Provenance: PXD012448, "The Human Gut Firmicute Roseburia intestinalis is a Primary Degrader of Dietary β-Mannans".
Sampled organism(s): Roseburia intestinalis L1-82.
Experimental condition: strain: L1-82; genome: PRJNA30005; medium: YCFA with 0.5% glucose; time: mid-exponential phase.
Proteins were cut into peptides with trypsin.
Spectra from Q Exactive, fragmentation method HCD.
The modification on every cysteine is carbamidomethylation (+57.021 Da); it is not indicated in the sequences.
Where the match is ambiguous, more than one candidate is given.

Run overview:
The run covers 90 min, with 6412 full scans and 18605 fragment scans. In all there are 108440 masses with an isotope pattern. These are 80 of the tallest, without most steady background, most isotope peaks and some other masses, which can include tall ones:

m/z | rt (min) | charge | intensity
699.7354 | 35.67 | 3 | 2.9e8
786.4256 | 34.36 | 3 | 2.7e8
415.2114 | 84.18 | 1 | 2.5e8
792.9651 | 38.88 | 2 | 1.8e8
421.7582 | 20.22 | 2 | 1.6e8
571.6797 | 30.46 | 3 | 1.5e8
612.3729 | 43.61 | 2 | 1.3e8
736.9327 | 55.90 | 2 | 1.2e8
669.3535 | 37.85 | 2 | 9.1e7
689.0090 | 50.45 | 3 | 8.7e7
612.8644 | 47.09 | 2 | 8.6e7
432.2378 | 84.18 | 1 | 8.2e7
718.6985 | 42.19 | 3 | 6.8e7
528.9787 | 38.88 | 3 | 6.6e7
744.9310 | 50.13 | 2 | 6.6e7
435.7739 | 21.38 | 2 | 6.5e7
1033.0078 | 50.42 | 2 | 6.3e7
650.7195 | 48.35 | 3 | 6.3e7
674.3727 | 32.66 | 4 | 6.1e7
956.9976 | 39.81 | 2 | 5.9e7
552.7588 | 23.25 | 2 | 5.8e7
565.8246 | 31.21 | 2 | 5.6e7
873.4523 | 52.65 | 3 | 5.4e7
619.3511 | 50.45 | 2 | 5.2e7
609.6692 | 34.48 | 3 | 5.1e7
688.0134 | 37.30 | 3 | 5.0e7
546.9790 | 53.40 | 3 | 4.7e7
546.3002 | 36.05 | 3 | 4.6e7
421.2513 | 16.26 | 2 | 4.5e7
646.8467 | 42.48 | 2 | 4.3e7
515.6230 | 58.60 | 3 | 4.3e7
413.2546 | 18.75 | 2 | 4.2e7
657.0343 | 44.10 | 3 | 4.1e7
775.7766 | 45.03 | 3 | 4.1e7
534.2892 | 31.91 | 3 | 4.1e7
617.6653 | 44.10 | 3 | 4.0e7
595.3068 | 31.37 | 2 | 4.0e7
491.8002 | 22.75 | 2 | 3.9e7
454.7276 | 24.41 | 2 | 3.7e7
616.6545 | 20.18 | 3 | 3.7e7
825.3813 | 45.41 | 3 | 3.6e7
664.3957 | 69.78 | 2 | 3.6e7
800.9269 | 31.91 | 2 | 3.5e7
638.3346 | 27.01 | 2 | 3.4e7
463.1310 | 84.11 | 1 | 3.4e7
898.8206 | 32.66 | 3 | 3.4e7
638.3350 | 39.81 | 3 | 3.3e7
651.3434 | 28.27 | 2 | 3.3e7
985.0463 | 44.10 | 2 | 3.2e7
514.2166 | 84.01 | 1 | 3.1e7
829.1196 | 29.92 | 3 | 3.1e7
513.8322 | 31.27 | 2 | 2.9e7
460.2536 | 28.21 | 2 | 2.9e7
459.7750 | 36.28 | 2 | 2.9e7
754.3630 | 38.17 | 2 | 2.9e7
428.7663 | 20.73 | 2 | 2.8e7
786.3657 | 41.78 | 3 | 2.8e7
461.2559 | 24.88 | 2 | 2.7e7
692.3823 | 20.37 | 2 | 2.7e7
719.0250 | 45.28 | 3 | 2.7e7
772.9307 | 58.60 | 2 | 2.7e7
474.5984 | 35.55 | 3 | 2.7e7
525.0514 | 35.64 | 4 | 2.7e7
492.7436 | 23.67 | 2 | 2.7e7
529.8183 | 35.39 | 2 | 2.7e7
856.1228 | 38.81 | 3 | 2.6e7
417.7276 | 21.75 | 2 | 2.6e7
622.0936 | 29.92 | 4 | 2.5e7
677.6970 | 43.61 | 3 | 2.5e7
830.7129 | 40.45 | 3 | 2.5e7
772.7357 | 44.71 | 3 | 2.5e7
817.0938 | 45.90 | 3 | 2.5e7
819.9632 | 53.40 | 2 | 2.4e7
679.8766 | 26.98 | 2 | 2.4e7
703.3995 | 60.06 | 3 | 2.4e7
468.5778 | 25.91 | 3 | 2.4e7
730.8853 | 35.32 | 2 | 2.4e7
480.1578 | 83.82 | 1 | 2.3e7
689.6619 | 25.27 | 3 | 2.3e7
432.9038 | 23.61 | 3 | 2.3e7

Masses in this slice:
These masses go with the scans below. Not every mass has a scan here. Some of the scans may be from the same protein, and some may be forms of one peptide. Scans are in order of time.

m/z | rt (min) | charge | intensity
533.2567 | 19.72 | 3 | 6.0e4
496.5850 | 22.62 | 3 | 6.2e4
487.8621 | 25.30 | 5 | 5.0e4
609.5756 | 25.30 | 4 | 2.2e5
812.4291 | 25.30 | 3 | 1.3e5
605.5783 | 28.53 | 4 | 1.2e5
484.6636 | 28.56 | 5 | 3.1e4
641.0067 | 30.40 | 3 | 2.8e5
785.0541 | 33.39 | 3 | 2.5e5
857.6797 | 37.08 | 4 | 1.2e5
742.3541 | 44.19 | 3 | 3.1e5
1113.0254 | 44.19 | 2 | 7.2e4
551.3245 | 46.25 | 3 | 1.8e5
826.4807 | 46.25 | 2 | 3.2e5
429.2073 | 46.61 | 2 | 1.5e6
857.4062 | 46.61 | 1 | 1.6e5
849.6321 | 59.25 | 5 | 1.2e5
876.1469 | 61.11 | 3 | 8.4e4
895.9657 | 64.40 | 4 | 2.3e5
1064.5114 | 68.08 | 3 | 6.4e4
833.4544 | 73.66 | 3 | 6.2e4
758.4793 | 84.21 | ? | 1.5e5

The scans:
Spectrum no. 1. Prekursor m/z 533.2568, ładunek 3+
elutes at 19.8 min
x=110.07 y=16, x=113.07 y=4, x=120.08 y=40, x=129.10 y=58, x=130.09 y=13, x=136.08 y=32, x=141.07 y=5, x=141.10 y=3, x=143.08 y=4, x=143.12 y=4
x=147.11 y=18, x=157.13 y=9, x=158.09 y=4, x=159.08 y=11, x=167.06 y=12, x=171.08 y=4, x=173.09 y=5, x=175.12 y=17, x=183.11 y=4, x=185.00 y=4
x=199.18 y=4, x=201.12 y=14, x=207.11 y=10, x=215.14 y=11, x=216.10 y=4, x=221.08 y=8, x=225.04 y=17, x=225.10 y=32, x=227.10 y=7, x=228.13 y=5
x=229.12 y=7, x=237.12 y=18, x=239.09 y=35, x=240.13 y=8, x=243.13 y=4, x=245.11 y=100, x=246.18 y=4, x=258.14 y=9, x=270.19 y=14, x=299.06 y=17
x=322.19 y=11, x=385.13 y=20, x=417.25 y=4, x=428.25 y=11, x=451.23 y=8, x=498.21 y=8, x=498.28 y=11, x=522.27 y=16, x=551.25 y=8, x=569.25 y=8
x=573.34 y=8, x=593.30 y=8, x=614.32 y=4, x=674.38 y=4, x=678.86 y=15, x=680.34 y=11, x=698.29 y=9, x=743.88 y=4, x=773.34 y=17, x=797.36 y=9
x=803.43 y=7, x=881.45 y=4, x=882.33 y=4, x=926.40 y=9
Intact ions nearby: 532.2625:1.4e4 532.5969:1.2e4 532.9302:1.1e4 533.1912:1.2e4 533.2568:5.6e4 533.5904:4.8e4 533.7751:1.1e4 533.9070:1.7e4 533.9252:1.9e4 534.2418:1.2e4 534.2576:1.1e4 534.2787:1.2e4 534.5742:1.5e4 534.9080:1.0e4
Annotation: no assignments
ID: no reliable match

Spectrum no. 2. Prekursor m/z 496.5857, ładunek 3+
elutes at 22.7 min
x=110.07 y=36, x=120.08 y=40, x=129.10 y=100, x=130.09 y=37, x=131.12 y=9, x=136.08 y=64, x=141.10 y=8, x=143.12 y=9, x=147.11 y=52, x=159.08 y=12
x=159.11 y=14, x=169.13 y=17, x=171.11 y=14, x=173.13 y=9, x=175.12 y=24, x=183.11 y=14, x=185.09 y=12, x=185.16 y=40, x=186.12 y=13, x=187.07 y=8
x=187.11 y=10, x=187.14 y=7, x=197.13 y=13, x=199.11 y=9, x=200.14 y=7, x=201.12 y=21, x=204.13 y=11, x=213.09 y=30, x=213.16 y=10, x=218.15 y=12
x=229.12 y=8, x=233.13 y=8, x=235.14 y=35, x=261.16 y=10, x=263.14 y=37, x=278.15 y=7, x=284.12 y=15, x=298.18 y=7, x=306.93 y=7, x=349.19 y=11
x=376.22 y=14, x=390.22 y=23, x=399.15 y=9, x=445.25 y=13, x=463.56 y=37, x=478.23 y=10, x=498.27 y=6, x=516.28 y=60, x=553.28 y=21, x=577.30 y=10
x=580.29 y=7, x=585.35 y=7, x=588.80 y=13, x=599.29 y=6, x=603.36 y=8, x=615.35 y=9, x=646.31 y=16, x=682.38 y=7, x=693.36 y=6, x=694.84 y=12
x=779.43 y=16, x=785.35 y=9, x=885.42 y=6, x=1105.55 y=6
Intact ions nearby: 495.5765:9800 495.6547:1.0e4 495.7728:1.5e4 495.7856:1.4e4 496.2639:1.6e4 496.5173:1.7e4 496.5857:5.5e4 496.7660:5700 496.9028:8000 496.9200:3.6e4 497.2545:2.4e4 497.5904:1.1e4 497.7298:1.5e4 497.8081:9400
Annotation: no assignments
ID: no reliable match

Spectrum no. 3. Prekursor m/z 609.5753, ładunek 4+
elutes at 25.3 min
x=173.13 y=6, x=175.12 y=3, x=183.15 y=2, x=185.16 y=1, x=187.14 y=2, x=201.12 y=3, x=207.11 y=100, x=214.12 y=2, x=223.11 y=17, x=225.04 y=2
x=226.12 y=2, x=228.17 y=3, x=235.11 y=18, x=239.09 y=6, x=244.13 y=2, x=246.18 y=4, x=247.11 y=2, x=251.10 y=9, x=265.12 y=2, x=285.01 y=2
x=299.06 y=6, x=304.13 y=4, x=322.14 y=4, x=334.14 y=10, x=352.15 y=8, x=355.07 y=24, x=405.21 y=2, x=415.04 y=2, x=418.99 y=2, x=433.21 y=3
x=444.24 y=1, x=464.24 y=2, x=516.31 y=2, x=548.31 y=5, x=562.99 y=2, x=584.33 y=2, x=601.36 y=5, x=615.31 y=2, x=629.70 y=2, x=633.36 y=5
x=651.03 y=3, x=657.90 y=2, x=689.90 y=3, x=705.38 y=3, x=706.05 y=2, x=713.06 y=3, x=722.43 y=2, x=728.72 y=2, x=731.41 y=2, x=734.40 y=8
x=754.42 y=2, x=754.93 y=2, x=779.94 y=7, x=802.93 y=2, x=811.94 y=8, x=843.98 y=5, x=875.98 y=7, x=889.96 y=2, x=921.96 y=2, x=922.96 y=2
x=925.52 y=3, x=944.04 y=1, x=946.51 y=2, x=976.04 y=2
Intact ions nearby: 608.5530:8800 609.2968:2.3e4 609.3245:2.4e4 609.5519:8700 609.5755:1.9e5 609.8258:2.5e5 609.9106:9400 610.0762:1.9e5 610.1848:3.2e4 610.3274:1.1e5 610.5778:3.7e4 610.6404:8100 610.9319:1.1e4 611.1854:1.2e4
Annotation: 246.18 = y2 +VK, 731.41 = y7, 548.31 = y10++ +HAR, 633.36 = y12++ +GI, 689.90 = y13++ +L, 754.42 = y14++ +E, 811.94 = y15++ +D, 875.98 = y16++ +K, 584.33 = y16+++, 925.52 = y17++ +V, 976.04 = y18++ +T, 651.03 = y18+++, 705.38 = y19+++ +Y, 734.40 = y20+++ +S, 235.11 = b2 +SF, 322.14 = b3 +S, 228.17 = y2-H2O, 516.31 = y10-CH4SO++, 601.36 = y12-CH4SO++, 657.90 = y13-CH4SO++, 722.43 = y14-CH4SO++, 779.94 = y15-CH4SO++, 802.93 = y15-H2O++, 843.98 = y16-CH4SO++, 944.04 = y18-CH4SO++, 304.13 = b3-H2O, 207.11 = a2, 173.13 = internal-TV-CO, 201.12 = internal-TV, 223.11 = internal-SY-CO, 226.12 = internal-PAG, 244.13 = internal-KD, 247.11 = internal-YT-H2O, 251.10 = internal-SY, 265.12 = internal-YT, 334.14 = internal-SYT-H2O, 352.15 = internal-SYT, 444.24 = internal-TVKD, 754.93 = y14++ iso1
ID: SFSYTVKDELGIHARPAGM[Oxidation]LVK, 0.99

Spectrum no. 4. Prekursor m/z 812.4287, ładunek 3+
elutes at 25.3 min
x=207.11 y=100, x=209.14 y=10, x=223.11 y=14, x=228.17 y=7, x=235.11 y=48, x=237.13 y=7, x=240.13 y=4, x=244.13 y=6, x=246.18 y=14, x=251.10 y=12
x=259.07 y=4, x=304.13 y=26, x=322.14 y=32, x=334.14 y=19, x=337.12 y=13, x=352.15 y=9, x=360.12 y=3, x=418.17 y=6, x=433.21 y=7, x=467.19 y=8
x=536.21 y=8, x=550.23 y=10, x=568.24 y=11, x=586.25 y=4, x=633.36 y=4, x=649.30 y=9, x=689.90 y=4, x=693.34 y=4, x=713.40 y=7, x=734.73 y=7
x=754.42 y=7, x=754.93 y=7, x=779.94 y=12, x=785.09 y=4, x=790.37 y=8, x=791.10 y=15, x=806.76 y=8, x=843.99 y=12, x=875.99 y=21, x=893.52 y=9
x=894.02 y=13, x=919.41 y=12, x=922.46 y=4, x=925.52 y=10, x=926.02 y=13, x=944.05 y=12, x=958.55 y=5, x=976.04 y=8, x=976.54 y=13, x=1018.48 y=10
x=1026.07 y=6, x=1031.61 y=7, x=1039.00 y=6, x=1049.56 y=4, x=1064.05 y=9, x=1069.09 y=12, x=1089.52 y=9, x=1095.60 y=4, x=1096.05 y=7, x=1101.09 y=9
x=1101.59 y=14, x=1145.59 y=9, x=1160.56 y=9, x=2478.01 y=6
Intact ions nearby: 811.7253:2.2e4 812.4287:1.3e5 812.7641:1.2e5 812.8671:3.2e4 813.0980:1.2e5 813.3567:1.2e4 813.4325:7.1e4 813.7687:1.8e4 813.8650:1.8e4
The same neutral mass as scan 3, in a different charge state and at about the same time. Recurring here: scan 3's b3, y2, y12++, y13++, y14++, y16++, y17++ and y18++.
Annotation: 246.18 = y2 +VK, 958.55 = y9, 1095.60 = y10 +H, 633.36 = y12++ +GI, 689.90 = y13++ +L, 754.42 = y14++ +E, 875.99 = y16++ +KD, 925.52 = y17++ +V, 976.04 = y18++ +T, 1101.09 = y20++ +SY, 235.11 = b2 +SF, 322.14 = b3 +S, 586.25 = b5 +YT, 1039.00 = b19++, 228.17 = y2-H2O, 1031.61 = y10-CH4SO, 843.99 = y16-CH4SO++, 893.52 = y17-CH4SO++, 944.05 = y18-CH4SO++, 1069.09 = y20-CH4SO++, 304.13 = b3-H2O, 467.19 = b4-H2O, 568.24 = b5-H2O, 207.11 = a2, 791.10 = parent-CH4SO+++, 806.76 = parent-NH3+++, 223.11 = internal-SY-CO, 244.13 = internal-KD, 251.10 = internal-SY, 334.14 = internal-SYT-H2O, 352.15 = internal-SYT, 754.93 = y14++ iso1, 894.02 = y17-CH4SO++ iso1, 926.02 = y17++ iso1, 976.54 = y18++ iso1, 1101.59 = y20++ iso1
ID: SFSYTVKDELGIHARPAGM[Oxidation]LVK, 0.99

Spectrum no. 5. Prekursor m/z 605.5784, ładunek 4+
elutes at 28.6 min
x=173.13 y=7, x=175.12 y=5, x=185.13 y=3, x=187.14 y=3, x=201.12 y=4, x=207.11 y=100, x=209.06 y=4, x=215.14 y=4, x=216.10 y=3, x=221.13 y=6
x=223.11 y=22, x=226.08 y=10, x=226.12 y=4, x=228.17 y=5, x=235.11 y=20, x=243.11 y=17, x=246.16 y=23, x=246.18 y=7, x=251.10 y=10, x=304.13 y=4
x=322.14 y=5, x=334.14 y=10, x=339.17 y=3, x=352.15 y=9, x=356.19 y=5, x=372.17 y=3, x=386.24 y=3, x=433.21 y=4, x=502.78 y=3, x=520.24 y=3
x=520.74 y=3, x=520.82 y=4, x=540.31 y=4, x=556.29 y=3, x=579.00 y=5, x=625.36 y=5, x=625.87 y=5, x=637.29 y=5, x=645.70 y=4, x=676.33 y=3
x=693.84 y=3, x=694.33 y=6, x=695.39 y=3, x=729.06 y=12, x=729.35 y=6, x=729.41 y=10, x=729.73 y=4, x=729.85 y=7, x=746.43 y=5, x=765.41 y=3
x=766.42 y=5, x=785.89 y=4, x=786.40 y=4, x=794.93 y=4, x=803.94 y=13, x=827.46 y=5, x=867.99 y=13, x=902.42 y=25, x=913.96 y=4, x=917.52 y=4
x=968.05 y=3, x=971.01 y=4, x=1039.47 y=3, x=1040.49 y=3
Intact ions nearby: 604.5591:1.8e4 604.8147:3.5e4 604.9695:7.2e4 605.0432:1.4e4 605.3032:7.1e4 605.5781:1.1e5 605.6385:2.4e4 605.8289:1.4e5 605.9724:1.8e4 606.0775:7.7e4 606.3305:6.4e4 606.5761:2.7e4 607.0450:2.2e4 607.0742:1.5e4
Against scan 4, this peptide measures about 15.98 Da lighter. Recurring here: scan 4's b2, b3 and y2. Moved by the same mass, divided by the ion's charge: scan 4's y12++ to 625.36, y14++ to 746.43, y16++ to 867.99, y17++ to 917.52, y18++ to 968.05.
Annotation: 246.18 = y2 +VK, 540.31 = y10++, 625.36 = y12++ +GI, 746.43 = y14++ +EL, 803.94 = y15++ +D, 867.99 = y16++ +K, 579.00 = y16+++, 917.52 = y17++ +V, 968.05 = y18++ +T, 645.70 = y18+++, 729.06 = y20+++ +SY, 235.11 = b2 +SF, 322.14 = b3 +S, 228.17 = y2-H2O, 794.93 = y15-H2O++, 304.13 = b3-H2O, 1039.47 = b9-H2O, 520.24 = b9-H2O++, 207.11 = a2, 173.13 = internal-TV-CO, 201.12 = internal-TV, 223.11 = internal-SY-CO, 226.12 = internal-PAG, 251.10 = internal-SY, 334.14 = internal-SYT-H2O, 352.15 = internal-SYT, 520.74 = b9-H2O++ iso1, 625.87 = y12++ iso1, 1040.49 = b9-H2O iso1
ID: SFSYTVKDELGIHARPAGMLVK, 0.90

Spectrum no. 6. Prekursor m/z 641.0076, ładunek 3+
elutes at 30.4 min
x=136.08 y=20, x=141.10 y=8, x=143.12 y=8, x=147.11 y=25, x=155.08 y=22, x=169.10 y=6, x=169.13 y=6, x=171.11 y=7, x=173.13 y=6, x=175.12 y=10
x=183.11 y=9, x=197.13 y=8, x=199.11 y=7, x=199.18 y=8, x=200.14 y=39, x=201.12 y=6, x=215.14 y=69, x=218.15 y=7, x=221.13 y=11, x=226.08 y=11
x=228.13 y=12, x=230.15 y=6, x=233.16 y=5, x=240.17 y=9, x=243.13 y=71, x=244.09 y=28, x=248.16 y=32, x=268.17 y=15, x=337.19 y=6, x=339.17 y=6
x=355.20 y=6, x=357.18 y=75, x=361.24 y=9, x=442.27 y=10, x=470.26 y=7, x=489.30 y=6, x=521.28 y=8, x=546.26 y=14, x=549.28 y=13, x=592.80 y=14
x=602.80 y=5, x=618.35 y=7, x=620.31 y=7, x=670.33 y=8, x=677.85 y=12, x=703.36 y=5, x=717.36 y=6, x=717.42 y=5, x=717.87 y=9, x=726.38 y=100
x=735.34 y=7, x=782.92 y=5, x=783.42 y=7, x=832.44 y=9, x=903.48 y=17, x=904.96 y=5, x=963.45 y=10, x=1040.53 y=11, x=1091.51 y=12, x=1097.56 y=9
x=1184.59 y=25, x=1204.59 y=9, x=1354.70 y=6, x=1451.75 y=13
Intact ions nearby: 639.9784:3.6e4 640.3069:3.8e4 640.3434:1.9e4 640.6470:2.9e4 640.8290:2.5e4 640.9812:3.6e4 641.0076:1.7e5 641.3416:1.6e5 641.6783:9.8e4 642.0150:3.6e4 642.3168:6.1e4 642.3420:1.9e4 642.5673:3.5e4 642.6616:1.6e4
Annotation: 147.11 = y1 +K, 248.16 = y2 +T, 361.24 = y3 +L, 489.30 = y4 +Q, 618.35 = y5 +E, 717.42 = y6 +V, 832.44 = y7 +D, 903.48 = y8 +A, 1040.53 = y9 +H, 1097.56 = y10 +G, 549.28 = y10++, 1184.59 = y11 +S, 592.80 = y11++, 1354.70 = y13 +GI, 677.85 = y13++, 1451.75 = y14 +P, 726.38 = y14++, 782.92 = y15++ +L, 243.13 = b2 +IE, 357.18 = b3 +N, 470.26 = b4 +L, 1204.59 = b12, 602.80 = b12++, 230.15 = y2-H2O, 339.17 = b3-H2O, 215.14 = a2, 442.27 = a4, 143.12 = internal-GI-CO, 155.08 = internal-PG, 171.11 = internal-GI, 173.13 = internal-IS-CO, 183.11 = internal-IS-H2O, 200.14 = internal-NL-CO, 201.12 = internal-IS, 226.08 = internal-EN-H2O, 228.13 = internal-NL, 244.09 = internal-EN, 268.17 = internal-LPG, 355.20 = internal-PGIS, 783.42 = y15++ iso1
ID: IENLPGISGHADVEQLTK, 0.99

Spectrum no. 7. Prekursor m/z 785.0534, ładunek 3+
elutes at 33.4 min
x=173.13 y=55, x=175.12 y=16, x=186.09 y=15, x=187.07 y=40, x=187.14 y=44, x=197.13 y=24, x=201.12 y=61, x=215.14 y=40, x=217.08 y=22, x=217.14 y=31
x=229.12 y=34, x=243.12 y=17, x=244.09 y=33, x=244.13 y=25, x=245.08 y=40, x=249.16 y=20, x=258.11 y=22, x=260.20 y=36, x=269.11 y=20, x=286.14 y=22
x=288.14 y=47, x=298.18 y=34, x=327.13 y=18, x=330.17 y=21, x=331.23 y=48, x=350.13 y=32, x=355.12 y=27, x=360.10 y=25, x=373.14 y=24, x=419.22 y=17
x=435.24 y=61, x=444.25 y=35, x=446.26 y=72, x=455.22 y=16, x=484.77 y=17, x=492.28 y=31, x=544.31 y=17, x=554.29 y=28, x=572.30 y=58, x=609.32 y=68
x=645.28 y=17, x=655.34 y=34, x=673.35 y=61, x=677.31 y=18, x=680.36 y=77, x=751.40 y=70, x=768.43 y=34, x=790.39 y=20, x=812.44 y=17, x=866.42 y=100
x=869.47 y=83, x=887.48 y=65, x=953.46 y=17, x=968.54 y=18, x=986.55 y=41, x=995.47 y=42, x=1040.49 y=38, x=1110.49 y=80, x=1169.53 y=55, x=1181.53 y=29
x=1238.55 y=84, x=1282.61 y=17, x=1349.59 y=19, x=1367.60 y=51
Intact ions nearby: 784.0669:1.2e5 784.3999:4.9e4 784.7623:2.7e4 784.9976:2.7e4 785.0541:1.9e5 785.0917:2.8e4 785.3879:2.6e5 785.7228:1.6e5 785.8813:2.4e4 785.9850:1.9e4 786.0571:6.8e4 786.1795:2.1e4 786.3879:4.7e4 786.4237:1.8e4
Annotation: 260.20 = y2 +LK, 331.23 = y3 +A, 446.26 = y4 +D, 609.32 = y5 +Y, 680.36 = y6 +A, 751.40 = y7 +A, 866.42 = y8 +D, 995.47 = y9 +E, 1110.49 = y10 +D, 1181.53 = y11 +A, 1238.55 = y12 +G, 1367.60 = y13 +E, 244.13 = b2 +KD, 572.30 = b5 +QTV, 673.35 = b6 +T, 887.48 = b8 +IT, 444.25 = b8++, 986.55 = b9 +V, 1349.59 = y13-H2O, 455.22 = b4-H2O, 554.29 = b5-H2O, 655.34 = b6-H2O, 768.43 = b7-H2O, 869.47 = b8-H2O, 435.24 = b8-H2O++, 968.54 = b9-H2O, 484.77 = b9-H2O++, 544.31 = a5, 173.13 = internal-TV-CO, 187.07 = internal-EG, 187.14 = internal-TI-CO, 197.13 = internal-TI-H2O, 201.12 = internal-TV, 215.14 = internal-TI, 217.08 = internal-DE-CO, 229.12 = internal-VE, 244.09 = internal-DQ, 245.08 = internal-DE, 258.11 = internal-EGA, 286.14 = internal-VEG, 330.17 = internal-TVE, 350.13 = internal-AYD, 360.10 = internal-DED, 373.14 = internal-EGAD
ID: KDQTVTITVEGADEDAAYDALK, 0.99

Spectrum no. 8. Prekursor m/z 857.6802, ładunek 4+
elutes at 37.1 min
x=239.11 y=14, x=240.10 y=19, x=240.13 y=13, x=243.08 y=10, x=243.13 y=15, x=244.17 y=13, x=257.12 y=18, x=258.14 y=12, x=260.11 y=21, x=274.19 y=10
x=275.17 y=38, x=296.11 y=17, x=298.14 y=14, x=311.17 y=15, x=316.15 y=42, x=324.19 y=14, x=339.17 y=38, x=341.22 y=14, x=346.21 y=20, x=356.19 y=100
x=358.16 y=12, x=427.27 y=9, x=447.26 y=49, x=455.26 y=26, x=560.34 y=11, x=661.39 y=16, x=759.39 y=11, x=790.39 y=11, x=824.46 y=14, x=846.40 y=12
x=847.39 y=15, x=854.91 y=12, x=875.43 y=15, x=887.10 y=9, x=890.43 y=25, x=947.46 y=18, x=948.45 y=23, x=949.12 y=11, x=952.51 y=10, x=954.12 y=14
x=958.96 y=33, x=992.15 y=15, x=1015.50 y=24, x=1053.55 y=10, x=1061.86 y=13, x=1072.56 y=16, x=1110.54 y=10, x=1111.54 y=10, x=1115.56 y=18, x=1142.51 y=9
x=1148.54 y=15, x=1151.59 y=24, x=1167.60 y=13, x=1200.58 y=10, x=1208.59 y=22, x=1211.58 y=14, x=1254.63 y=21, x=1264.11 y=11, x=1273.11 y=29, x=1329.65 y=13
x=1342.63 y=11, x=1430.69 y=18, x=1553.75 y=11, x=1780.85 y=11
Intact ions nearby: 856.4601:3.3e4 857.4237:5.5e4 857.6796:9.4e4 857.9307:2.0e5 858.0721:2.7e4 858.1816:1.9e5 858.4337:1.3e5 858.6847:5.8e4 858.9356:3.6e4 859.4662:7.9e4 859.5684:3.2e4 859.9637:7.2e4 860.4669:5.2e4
Annotation: 275.17 = y3 +AGK, 346.21 = y4 +A, 447.26 = y5 +T, 560.34 = y6 +I, 661.39 = y7 +T, 824.46 = y8 +Y, 952.51 = y9 +Q, 1053.55 = y10 +T, 1167.60 = y11 +N, 1254.63 = y12 +S, 790.39 = y15++ +STH, 854.91 = y16++ +E, 890.43 = y17++ +A, 958.96 = y18++ +H, 1015.50 = y19++ +I, 1115.56 = y21++ +SL, 1208.59 = y23++ +DA, 1273.11 = y24++ +E, 1329.65 = y25++ +L, 1430.69 = y27++ +SD, 954.12 = y27+++, 356.19 = b3 +VQQ, 455.26 = b4 +V, 258.14 = y3-NH3, 846.40 = y16-NH3++, 1264.11 = y24-H2O++, 339.17 = b3-NH3, 427.27 = a4, 239.11 = internal-TH, 243.13 = internal-LE, 257.12 = internal-QQ, 298.14 = internal-LSD-H2O, 316.15 = internal-LSD, 341.22 = internal-QVL, 358.16 = internal-DLE
ID: VQQVLSDLEDASLIHAESTHSNTQYTITAAGK, 0.99

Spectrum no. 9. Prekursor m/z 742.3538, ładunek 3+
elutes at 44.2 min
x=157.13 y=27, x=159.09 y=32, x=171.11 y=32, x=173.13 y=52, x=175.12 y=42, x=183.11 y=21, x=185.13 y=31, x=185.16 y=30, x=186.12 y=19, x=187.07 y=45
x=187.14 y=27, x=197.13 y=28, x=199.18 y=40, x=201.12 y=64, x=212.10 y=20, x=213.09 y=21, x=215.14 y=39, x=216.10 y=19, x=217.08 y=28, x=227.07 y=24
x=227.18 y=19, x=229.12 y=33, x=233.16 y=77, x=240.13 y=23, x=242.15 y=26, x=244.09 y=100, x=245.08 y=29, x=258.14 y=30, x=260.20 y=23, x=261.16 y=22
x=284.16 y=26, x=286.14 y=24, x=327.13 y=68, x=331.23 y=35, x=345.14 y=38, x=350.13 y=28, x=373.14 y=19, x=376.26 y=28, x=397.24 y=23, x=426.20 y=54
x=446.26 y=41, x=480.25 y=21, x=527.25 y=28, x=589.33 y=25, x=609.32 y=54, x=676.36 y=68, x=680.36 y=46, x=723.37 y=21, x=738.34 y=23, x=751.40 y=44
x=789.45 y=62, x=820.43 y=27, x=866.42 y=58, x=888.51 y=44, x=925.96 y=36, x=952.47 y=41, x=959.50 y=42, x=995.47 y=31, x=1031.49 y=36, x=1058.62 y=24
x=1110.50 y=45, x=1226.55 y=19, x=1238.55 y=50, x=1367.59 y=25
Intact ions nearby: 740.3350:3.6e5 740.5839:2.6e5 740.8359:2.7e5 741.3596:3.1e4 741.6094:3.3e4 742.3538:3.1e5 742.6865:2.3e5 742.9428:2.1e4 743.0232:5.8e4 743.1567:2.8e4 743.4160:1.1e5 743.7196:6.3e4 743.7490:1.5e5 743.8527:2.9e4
Relative to scan 7, this peptide measures about 128.10 Da lighter. Shared peaks include scan 7's y5, y6, y7, y8, y9, y10, y12 and y13.
Annotation: 260.20 = y2 +LK, 331.23 = y3 +A, 446.26 = y4 +D, 609.32 = y5 +Y, 680.36 = y6 +A, 751.40 = y7 +A, 866.42 = y8 +D, 995.47 = y9 +E, 1110.50 = y10 +D, 1238.55 = y12 +GA, 1367.59 = y13 +E, 244.09 = b2 +DQ, 345.14 = b3 +T, 227.07 = b2-NH3, 327.13 = b3-H2O, 426.20 = b4-H2O, 527.25 = b5-H2O, 216.10 = a2, 286.14 = internal-VEG, 350.13 = internal-AYD, 373.14 = internal-EGAD
ID: DQTVTITVEGADEDAAYDALK, 0.99

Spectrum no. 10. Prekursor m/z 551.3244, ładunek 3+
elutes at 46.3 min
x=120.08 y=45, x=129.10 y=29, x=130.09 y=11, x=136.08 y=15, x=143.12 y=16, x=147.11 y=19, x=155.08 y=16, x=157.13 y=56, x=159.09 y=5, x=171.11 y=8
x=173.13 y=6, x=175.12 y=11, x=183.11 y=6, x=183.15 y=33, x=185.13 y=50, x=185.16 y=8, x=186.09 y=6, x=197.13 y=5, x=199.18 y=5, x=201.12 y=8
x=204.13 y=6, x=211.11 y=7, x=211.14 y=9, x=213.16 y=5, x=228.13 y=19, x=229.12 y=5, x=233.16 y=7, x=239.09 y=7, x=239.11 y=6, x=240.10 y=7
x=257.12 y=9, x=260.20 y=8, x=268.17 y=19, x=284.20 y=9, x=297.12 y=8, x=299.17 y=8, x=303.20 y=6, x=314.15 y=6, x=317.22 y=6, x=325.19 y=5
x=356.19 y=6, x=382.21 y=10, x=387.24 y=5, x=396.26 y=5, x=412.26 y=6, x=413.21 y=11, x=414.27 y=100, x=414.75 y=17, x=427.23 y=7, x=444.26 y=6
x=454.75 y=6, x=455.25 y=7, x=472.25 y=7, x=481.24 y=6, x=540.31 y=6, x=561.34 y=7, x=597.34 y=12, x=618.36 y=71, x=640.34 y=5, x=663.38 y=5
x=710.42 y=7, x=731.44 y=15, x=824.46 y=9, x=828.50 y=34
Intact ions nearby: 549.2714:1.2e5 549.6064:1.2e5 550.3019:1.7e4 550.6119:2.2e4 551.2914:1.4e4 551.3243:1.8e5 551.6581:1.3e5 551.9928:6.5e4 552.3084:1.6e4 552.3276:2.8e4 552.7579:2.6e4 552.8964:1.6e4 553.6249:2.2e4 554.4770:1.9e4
Annotation: 147.11 = y1 +K, 260.20 = y2 +L, 317.22 = y3 +G, 414.27 = y4 +P, 561.34 = y5 +F, 618.36 = y6 +G, 731.44 = y7 +I, 828.50 = y8 +P, 414.75 = y8++, 185.13 = b2 +AL, 284.20 = b3 +V, 412.26 = b4 +Q, 540.31 = b5 +Q, 597.34 = b6 +G, 710.42 = b7 +I, 824.46 = b8 +N, 129.10 = y1-H2O, 130.09 = y1-NH3, 396.26 = y4-H2O, 157.13 = a2, 143.12 = internal-GI-CO, 155.08 = internal-PG, 171.11 = internal-GI, 183.15 = internal-PI-CO, 185.16 = internal-LV-CO, 186.09 = internal-QG, 211.14 = internal-PI, 213.16 = internal-LV, 228.13 = internal-VQ, 257.12 = internal-QQ, 268.17 = internal-PIG, 299.17 = internal-QGI, 314.15 = internal-QQG, 325.19 = internal-INP, 356.19 = internal-VQQ, 382.21 = internal-GINP, 413.21 = internal-VQQG, 427.23 = internal-QQGI, 120.08 = imm(F)
ID: ALVQQGINPIGFPGLK, 0.99

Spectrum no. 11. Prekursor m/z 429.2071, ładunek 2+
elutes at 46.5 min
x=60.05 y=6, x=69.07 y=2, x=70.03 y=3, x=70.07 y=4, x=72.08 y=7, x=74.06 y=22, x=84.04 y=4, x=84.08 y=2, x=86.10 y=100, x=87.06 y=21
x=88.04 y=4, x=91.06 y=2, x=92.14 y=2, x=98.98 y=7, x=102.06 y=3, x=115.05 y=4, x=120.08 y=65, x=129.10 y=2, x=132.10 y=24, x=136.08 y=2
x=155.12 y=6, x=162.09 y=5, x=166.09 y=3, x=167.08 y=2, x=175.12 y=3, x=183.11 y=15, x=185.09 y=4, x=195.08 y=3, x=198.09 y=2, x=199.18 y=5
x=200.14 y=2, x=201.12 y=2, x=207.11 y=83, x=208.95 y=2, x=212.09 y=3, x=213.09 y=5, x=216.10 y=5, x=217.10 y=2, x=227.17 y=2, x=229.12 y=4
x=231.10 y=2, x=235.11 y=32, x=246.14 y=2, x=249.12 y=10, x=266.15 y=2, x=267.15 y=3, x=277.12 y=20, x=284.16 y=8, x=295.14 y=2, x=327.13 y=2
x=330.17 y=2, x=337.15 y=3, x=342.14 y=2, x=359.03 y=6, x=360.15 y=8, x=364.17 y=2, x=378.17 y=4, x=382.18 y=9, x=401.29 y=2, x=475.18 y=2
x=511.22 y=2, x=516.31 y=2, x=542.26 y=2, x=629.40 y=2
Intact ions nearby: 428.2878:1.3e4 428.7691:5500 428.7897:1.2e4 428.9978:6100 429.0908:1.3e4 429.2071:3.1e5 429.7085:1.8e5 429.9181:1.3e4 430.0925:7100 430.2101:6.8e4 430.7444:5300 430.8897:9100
Annotation: 132.10 = y1 +L, 246.14 = y2 +N, 235.11 = b2 +SF, 382.18 = b3 +F, 511.22 = b4 +E, 229.12 = y2-NH3, 330.17 = y3-NH3, 217.10 = b2-H2O, 364.17 = b3-H2O, 60.05 = a1, 207.11 = a2, 198.09 = internal-TN-H2O, 213.09 = internal-ET-H2O, 216.10 = internal-TN, 231.10 = internal-ET, 249.12 = internal-FE-CO, 267.15 = internal-FF-CO, 277.12 = internal-FE, 295.14 = internal-FF, 360.15 = internal-FET-H2O, 378.17 = internal-FET, 74.06 = imm(T), 84.04 = imm(E-H2O), 86.10 = imm(L/I), 87.06 = imm(N), 102.06 = imm(E), 120.08 = imm(F)
ID: SFFETNL, 0.99

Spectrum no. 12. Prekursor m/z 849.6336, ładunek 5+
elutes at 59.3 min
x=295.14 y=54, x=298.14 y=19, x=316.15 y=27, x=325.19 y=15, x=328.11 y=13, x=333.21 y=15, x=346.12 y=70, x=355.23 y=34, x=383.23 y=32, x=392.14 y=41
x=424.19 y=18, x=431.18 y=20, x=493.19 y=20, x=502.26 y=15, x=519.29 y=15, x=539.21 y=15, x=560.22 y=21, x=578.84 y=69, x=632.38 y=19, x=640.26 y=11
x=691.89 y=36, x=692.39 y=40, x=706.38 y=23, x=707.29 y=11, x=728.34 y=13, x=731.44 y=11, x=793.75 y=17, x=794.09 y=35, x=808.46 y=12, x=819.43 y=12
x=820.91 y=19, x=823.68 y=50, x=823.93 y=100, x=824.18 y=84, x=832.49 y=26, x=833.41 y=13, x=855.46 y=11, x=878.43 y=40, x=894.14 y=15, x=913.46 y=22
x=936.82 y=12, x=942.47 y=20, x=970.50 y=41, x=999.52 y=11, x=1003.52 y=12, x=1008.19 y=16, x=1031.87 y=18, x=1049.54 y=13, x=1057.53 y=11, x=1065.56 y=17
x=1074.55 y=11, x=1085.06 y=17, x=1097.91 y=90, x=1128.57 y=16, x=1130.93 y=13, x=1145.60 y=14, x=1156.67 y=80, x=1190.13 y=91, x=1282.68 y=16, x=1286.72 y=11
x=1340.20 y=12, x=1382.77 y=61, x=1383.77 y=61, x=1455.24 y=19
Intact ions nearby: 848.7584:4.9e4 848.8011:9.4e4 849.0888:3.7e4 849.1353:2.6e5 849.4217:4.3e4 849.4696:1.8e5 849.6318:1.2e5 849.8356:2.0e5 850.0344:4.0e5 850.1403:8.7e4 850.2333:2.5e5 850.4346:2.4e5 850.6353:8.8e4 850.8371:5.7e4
Annotation: no assignments
ID: none found

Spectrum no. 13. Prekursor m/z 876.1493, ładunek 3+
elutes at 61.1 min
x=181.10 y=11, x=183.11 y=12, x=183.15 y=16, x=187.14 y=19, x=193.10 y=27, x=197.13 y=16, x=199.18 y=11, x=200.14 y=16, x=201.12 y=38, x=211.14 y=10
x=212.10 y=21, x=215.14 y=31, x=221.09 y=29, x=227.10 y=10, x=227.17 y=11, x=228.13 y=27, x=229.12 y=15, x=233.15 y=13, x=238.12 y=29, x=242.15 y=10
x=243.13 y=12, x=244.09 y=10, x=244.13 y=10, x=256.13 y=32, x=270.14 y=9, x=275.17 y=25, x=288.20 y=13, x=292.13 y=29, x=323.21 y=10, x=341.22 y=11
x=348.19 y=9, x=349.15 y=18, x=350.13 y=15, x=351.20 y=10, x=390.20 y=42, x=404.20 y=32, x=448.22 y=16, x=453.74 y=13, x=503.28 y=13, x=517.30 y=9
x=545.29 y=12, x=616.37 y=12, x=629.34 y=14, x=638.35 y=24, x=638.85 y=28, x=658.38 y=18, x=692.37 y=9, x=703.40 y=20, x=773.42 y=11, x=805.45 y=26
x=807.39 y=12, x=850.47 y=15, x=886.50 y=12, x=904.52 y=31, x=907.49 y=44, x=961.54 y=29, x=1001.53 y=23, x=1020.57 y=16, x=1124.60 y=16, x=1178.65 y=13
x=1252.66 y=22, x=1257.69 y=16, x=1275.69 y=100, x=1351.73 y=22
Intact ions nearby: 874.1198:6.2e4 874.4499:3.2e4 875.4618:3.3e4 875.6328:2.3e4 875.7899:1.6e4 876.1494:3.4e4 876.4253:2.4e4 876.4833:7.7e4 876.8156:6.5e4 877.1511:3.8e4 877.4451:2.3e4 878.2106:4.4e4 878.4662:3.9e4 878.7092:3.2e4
Annotation: 275.17 = y3 +GAK, 390.20 = y4 +N[Deamidated], 503.28 = y5 +L, 616.37 = y6 +L, 703.40 = y7 +S, 850.47 = y8 +F, 907.49 = y9 +G, 1020.57 = y10 +L, 1178.65 = y12 +GT, 1275.69 = y13 +P, 638.35 = y13++, 244.13 = b2 +KD, 545.29 = b5 +STI, 658.38 = b6 +L, 805.45 = b7 +F, 904.52 = b8 +V, 961.54 = b9 +G, 1124.60 = b10 +Y, 1252.66 = b11 +Q, 1351.73 = b12 +V, 200.14 = y2-H2O, 201.12 = y2-NH3, 1257.69 = y13-H2O, 629.34 = y13-H2O++, 227.10 = b2-NH3, 886.50 = b8-H2O, 517.30 = a5, 187.14 = internal-TI-CO, 193.10 = internal-GY-CO, 197.13 = internal-VP, 199.18 = internal-IL-CO, 215.14 = internal-TI, 221.09 = internal-GY, 227.17 = internal-IL, 228.13 = internal-QV, 229.12 = internal-LN[Deamidated], 238.12 = internal-PGT-H2O, 244.09 = internal-N[Deamidated]GA, 256.13 = internal-PGT, 292.13 = internal-YQ, 348.19 = internal-FSL, 349.15 = internal-GYQ, 448.22 = internal-VGYQ, 638.85 = y13++ iso1
ID: KDSTILFVGYQVPGTLGFSLLN[Deamidated]GAK, 0.99

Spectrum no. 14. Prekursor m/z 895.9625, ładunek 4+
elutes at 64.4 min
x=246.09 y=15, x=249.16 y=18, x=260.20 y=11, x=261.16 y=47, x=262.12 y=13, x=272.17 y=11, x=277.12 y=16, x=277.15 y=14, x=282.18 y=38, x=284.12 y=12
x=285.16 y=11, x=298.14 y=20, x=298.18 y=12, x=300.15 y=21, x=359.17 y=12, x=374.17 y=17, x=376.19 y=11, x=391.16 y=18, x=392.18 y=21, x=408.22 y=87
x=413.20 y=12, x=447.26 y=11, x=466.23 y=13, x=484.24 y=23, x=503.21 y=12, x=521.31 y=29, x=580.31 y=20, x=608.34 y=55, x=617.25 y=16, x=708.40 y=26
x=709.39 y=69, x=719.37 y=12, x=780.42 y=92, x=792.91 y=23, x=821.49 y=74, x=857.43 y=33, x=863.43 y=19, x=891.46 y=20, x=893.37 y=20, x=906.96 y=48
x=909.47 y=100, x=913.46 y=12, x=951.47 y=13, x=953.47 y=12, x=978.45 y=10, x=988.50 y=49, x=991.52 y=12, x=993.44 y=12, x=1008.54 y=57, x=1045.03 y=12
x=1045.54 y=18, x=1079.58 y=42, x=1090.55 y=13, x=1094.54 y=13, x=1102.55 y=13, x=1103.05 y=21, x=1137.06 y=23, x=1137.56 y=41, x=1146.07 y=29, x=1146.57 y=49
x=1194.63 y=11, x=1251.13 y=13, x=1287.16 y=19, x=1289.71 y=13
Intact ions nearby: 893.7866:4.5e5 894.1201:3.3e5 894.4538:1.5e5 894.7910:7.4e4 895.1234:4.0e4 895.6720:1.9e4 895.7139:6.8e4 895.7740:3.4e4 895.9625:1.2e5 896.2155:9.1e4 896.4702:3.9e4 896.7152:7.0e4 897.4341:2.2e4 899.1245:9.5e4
Annotation: 261.16 = y2 +NK, 408.22 = y3 +F, 521.31 = y4 +I, 608.34 = y5 +S, 709.39 = y6 +T, 780.42 = y7 +A, 909.47 = y8 +E, 1008.54 = y9 +V, 1079.58 = y10 +A, 1289.71 = y12 +PL, 708.40 = b6, 821.49 = b7 +L, 719.37 = b12++, 792.91 = b13++ +F, 857.43 = b14++ +E, 906.96 = b15++ +V, 988.50 = b16++ +Y, 1045.03 = b17++ +I, 1102.55 = b18++ +D, 1146.07 = b19++ +S, 1251.13 = b21++ +PL, 1137.06 = b19-H2O++, 1137.56 = b19-NH3++, 891.46 = parent-NH3++++, 249.16 = internal-YI-CO, 262.12 = internal-NF, 277.12 = internal-EF, 277.15 = internal-YI, 282.18 = internal-PLA, 298.18 = internal-SPL, 300.15 = internal-AVE, 374.17 = internal-PEF, 376.19 = internal-FEV, 391.16 = internal-FEN, 392.18 = internal-EVY, 413.20 = internal-IDSP, 503.21 = internal-PEFE, 617.25 = internal-PEFEN, 1045.54 = b17++ iso1, 1103.05 = b18++ iso1, 1146.57 = b19++ iso1
ID: IKSEHLLPEFENFEVYIDSPLAVEATSIFNK via the M+1 peak, 0.99

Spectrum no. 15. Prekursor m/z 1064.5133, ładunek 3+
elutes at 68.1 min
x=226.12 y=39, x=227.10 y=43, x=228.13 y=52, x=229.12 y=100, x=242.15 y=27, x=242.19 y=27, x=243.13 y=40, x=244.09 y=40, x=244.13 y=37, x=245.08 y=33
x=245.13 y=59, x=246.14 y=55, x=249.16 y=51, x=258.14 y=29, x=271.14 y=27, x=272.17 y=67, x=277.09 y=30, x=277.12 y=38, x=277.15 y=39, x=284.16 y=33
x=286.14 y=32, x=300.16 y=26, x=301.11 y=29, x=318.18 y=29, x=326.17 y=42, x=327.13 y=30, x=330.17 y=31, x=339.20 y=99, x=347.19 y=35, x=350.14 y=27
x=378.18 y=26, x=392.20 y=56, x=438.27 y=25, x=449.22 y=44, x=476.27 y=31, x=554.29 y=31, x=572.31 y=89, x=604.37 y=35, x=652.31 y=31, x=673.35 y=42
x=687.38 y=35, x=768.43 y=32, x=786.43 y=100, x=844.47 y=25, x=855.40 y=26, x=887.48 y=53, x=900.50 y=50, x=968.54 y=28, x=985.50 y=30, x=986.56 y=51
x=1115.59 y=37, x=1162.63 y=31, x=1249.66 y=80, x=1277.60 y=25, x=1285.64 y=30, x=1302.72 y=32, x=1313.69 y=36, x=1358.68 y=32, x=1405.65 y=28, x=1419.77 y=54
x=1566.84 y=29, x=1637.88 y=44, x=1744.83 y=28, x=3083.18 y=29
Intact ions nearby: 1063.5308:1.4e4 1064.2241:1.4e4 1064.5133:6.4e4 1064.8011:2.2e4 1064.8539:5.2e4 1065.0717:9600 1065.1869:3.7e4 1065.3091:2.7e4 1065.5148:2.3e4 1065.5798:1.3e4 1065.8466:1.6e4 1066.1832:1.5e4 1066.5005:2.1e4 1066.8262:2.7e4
Against scan 7, the neutral mass is about 838.38 Da heavier. Shared peaks include scan 7's b2, b5, b6, b8 and b9.
Annotation: 246.14 = y2 +NL, 347.19 = y3 +T, 985.50 = y8, 244.13 = b2 +KD, 572.31 = b5 +QTV, 673.35 = b6 +T, 786.43 = b7 +I, 887.48 = b8 +T, 986.56 = b9 +V, 1115.59 = b10 +E, 1358.68 = b13 +GAD, 1744.83 = b17, 228.13 = y2-H2O, 229.12 = y2-NH3, 330.17 = y3-NH3, 226.12 = b2-H2O, 227.10 = b2-NH3, 554.29 = b5-H2O, 768.43 = b7-H2O, 968.54 = b9-H2O, 244.09 = internal-GAD, 286.14 = internal-VEG, 300.16 = internal-DAL, 350.14 = internal-AYD
ID: KDQTVTITVEGADEDAAYDALKSFFETNL, 0.90

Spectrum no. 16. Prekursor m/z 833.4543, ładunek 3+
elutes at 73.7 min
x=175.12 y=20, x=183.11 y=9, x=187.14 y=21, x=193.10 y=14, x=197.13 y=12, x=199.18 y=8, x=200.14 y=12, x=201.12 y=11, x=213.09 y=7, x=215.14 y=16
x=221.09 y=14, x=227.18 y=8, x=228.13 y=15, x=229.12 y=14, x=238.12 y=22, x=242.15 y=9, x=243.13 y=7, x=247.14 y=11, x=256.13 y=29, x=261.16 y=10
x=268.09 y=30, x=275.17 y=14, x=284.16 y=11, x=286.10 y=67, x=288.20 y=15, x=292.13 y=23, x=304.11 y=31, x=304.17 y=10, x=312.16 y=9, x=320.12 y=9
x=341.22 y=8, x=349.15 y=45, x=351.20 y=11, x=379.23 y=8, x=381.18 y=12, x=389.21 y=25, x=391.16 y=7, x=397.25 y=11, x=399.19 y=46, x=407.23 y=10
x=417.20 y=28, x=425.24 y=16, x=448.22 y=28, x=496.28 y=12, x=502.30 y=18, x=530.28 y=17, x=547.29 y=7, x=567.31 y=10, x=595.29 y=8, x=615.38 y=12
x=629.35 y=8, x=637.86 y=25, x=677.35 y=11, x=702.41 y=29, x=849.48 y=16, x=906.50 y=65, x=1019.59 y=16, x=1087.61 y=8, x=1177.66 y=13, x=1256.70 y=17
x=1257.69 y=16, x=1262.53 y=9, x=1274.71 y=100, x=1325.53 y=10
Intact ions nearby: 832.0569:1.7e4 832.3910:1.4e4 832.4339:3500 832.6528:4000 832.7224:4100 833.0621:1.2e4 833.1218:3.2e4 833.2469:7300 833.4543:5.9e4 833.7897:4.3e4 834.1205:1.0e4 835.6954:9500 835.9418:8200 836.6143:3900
Annotation: 275.17 = y3 +GAK, 389.21 = y4 +N, 502.30 = y5 +L, 615.38 = y6 +L, 702.41 = y7 +S, 849.48 = y8 +F, 425.24 = y8++, 906.50 = y9 +G, 1019.59 = y10 +L, 1177.66 = y12 +GT, 1274.71 = y13 +P, 637.86 = y13++, 304.11 = b3 +DST, 417.20 = b4 +I, 530.28 = b5 +L, 677.35 = b6 +F, 200.14 = y2-H2O, 201.12 = y2-NH3, 1256.70 = y13-H2O, 1257.69 = y13-NH3, 286.10 = b3-H2O, 399.19 = b4-H2O, 187.14 = internal-TI-CO, 193.10 = internal-GY-CO, 197.13 = internal-VP, 199.18 = internal-IL-CO, 215.14 = internal-TI, 221.09 = internal-GY, 227.18 = internal-IL, 228.13 = internal-QV, 238.12 = internal-PGT-H2O, 247.14 = internal-FV, 256.13 = internal-PGT, 261.16 = internal-LF, 292.13 = internal-YQ, 304.17 = internal-FVG, 341.22 = internal-LLN, 349.15 = internal-GYQ, 448.22 = internal-VGYQ
ID: DSTILFVGYQVPGTLGFSLLNGAK via the M+1 peak, 0.98

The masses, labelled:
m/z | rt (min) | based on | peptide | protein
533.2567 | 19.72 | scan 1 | unlabelled | -
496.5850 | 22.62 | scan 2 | unlabelled | -
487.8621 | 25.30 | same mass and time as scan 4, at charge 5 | SFSYTVKDELGIHARPAGM[Oxidation]LVK | Phosphocarrier protein HPr (C7GD81)
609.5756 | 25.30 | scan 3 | SFSYTVKDELGIHARPAGM[Oxidation]LVK | Phosphocarrier protein HPr (C7GD81)
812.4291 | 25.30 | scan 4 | SFSYTVKDELGIHARPAGM[Oxidation]LVK | Phosphocarrier protein HPr (C7GD81)
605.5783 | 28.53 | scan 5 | SFSYTVKDELGIHARPAGMLVK | Phosphocarrier protein HPr (C7GD81)
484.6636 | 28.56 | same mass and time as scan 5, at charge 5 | SFSYTVKDELGIHARPAGMLVK | Phosphocarrier protein HPr (C7GD81)
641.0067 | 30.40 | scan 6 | IENLPGISGHADVEQLTK | Metallo-beta-lactamase domain protein (C7G7W6)
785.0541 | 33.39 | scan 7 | KDQTVTITVEGADEDAAYDALK | Phosphocarrier protein HPr (C7GD81)
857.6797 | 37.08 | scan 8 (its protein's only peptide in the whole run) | VQQVLSDLEDASLIHAESTHSNTQYTITAAGK | DUF4364 domain-containing protein (C7GA80) (rests on one peptide)
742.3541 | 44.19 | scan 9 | DQTVTITVEGADEDAAYDALK | Phosphocarrier protein HPr (C7GD81)
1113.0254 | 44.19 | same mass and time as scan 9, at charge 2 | DQTVTITVEGADEDAAYDALK | Phosphocarrier protein HPr (C7GD81)
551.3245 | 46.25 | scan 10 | ALVQQGINPIGFPGLK | Metallo-beta-lactamase domain protein (C7G7W6)
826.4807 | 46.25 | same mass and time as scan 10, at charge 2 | ALVQQGINPIGFPGLK | Metallo-beta-lactamase domain protein (C7G7W6)
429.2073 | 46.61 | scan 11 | SFFETNL | Phosphocarrier protein HPr (C7GD81)
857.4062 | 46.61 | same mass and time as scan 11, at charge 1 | SFFETNL | Phosphocarrier protein HPr (C7GD81)
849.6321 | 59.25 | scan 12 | unlabelled | -
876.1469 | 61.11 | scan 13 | KDSTILFVGYQVPGTLGFSLLN[Deamidated]GAK | Metallo-beta-lactamase domain protein (C7G7W6)
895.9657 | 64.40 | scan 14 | IKSEHLLPEFENFEVYIDSPLAVEATSIFNK via the M+1 peak | Metallo-beta-lactamase domain protein (C7G7W6)
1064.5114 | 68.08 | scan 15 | KDQTVTITVEGADEDAAYDALKSFFETNL | Phosphocarrier protein HPr (C7GD81)
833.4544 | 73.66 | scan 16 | DSTILFVGYQVPGTLGFSLLNGAK via the M+1 peak | Metallo-beta-lactamase domain protein (C7G7W6)
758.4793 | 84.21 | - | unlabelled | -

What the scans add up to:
- Scans 3, 4, 5, 7, 9, 11 and 15: 5 peptides of Phosphocarrier protein HPr (ptsH_2, C7GD81). These scans cover residues 3-24 and 57-85 of its 85 residues.
- Scans 6, 10, 13, 14 and 16: 5 peptides of Metallo-beta-lactamase domain protein (RIL182_01659, C7G7W6). These scans cover residues 262-292, 304-319, 362-386 and 401-418 of its 536 residues.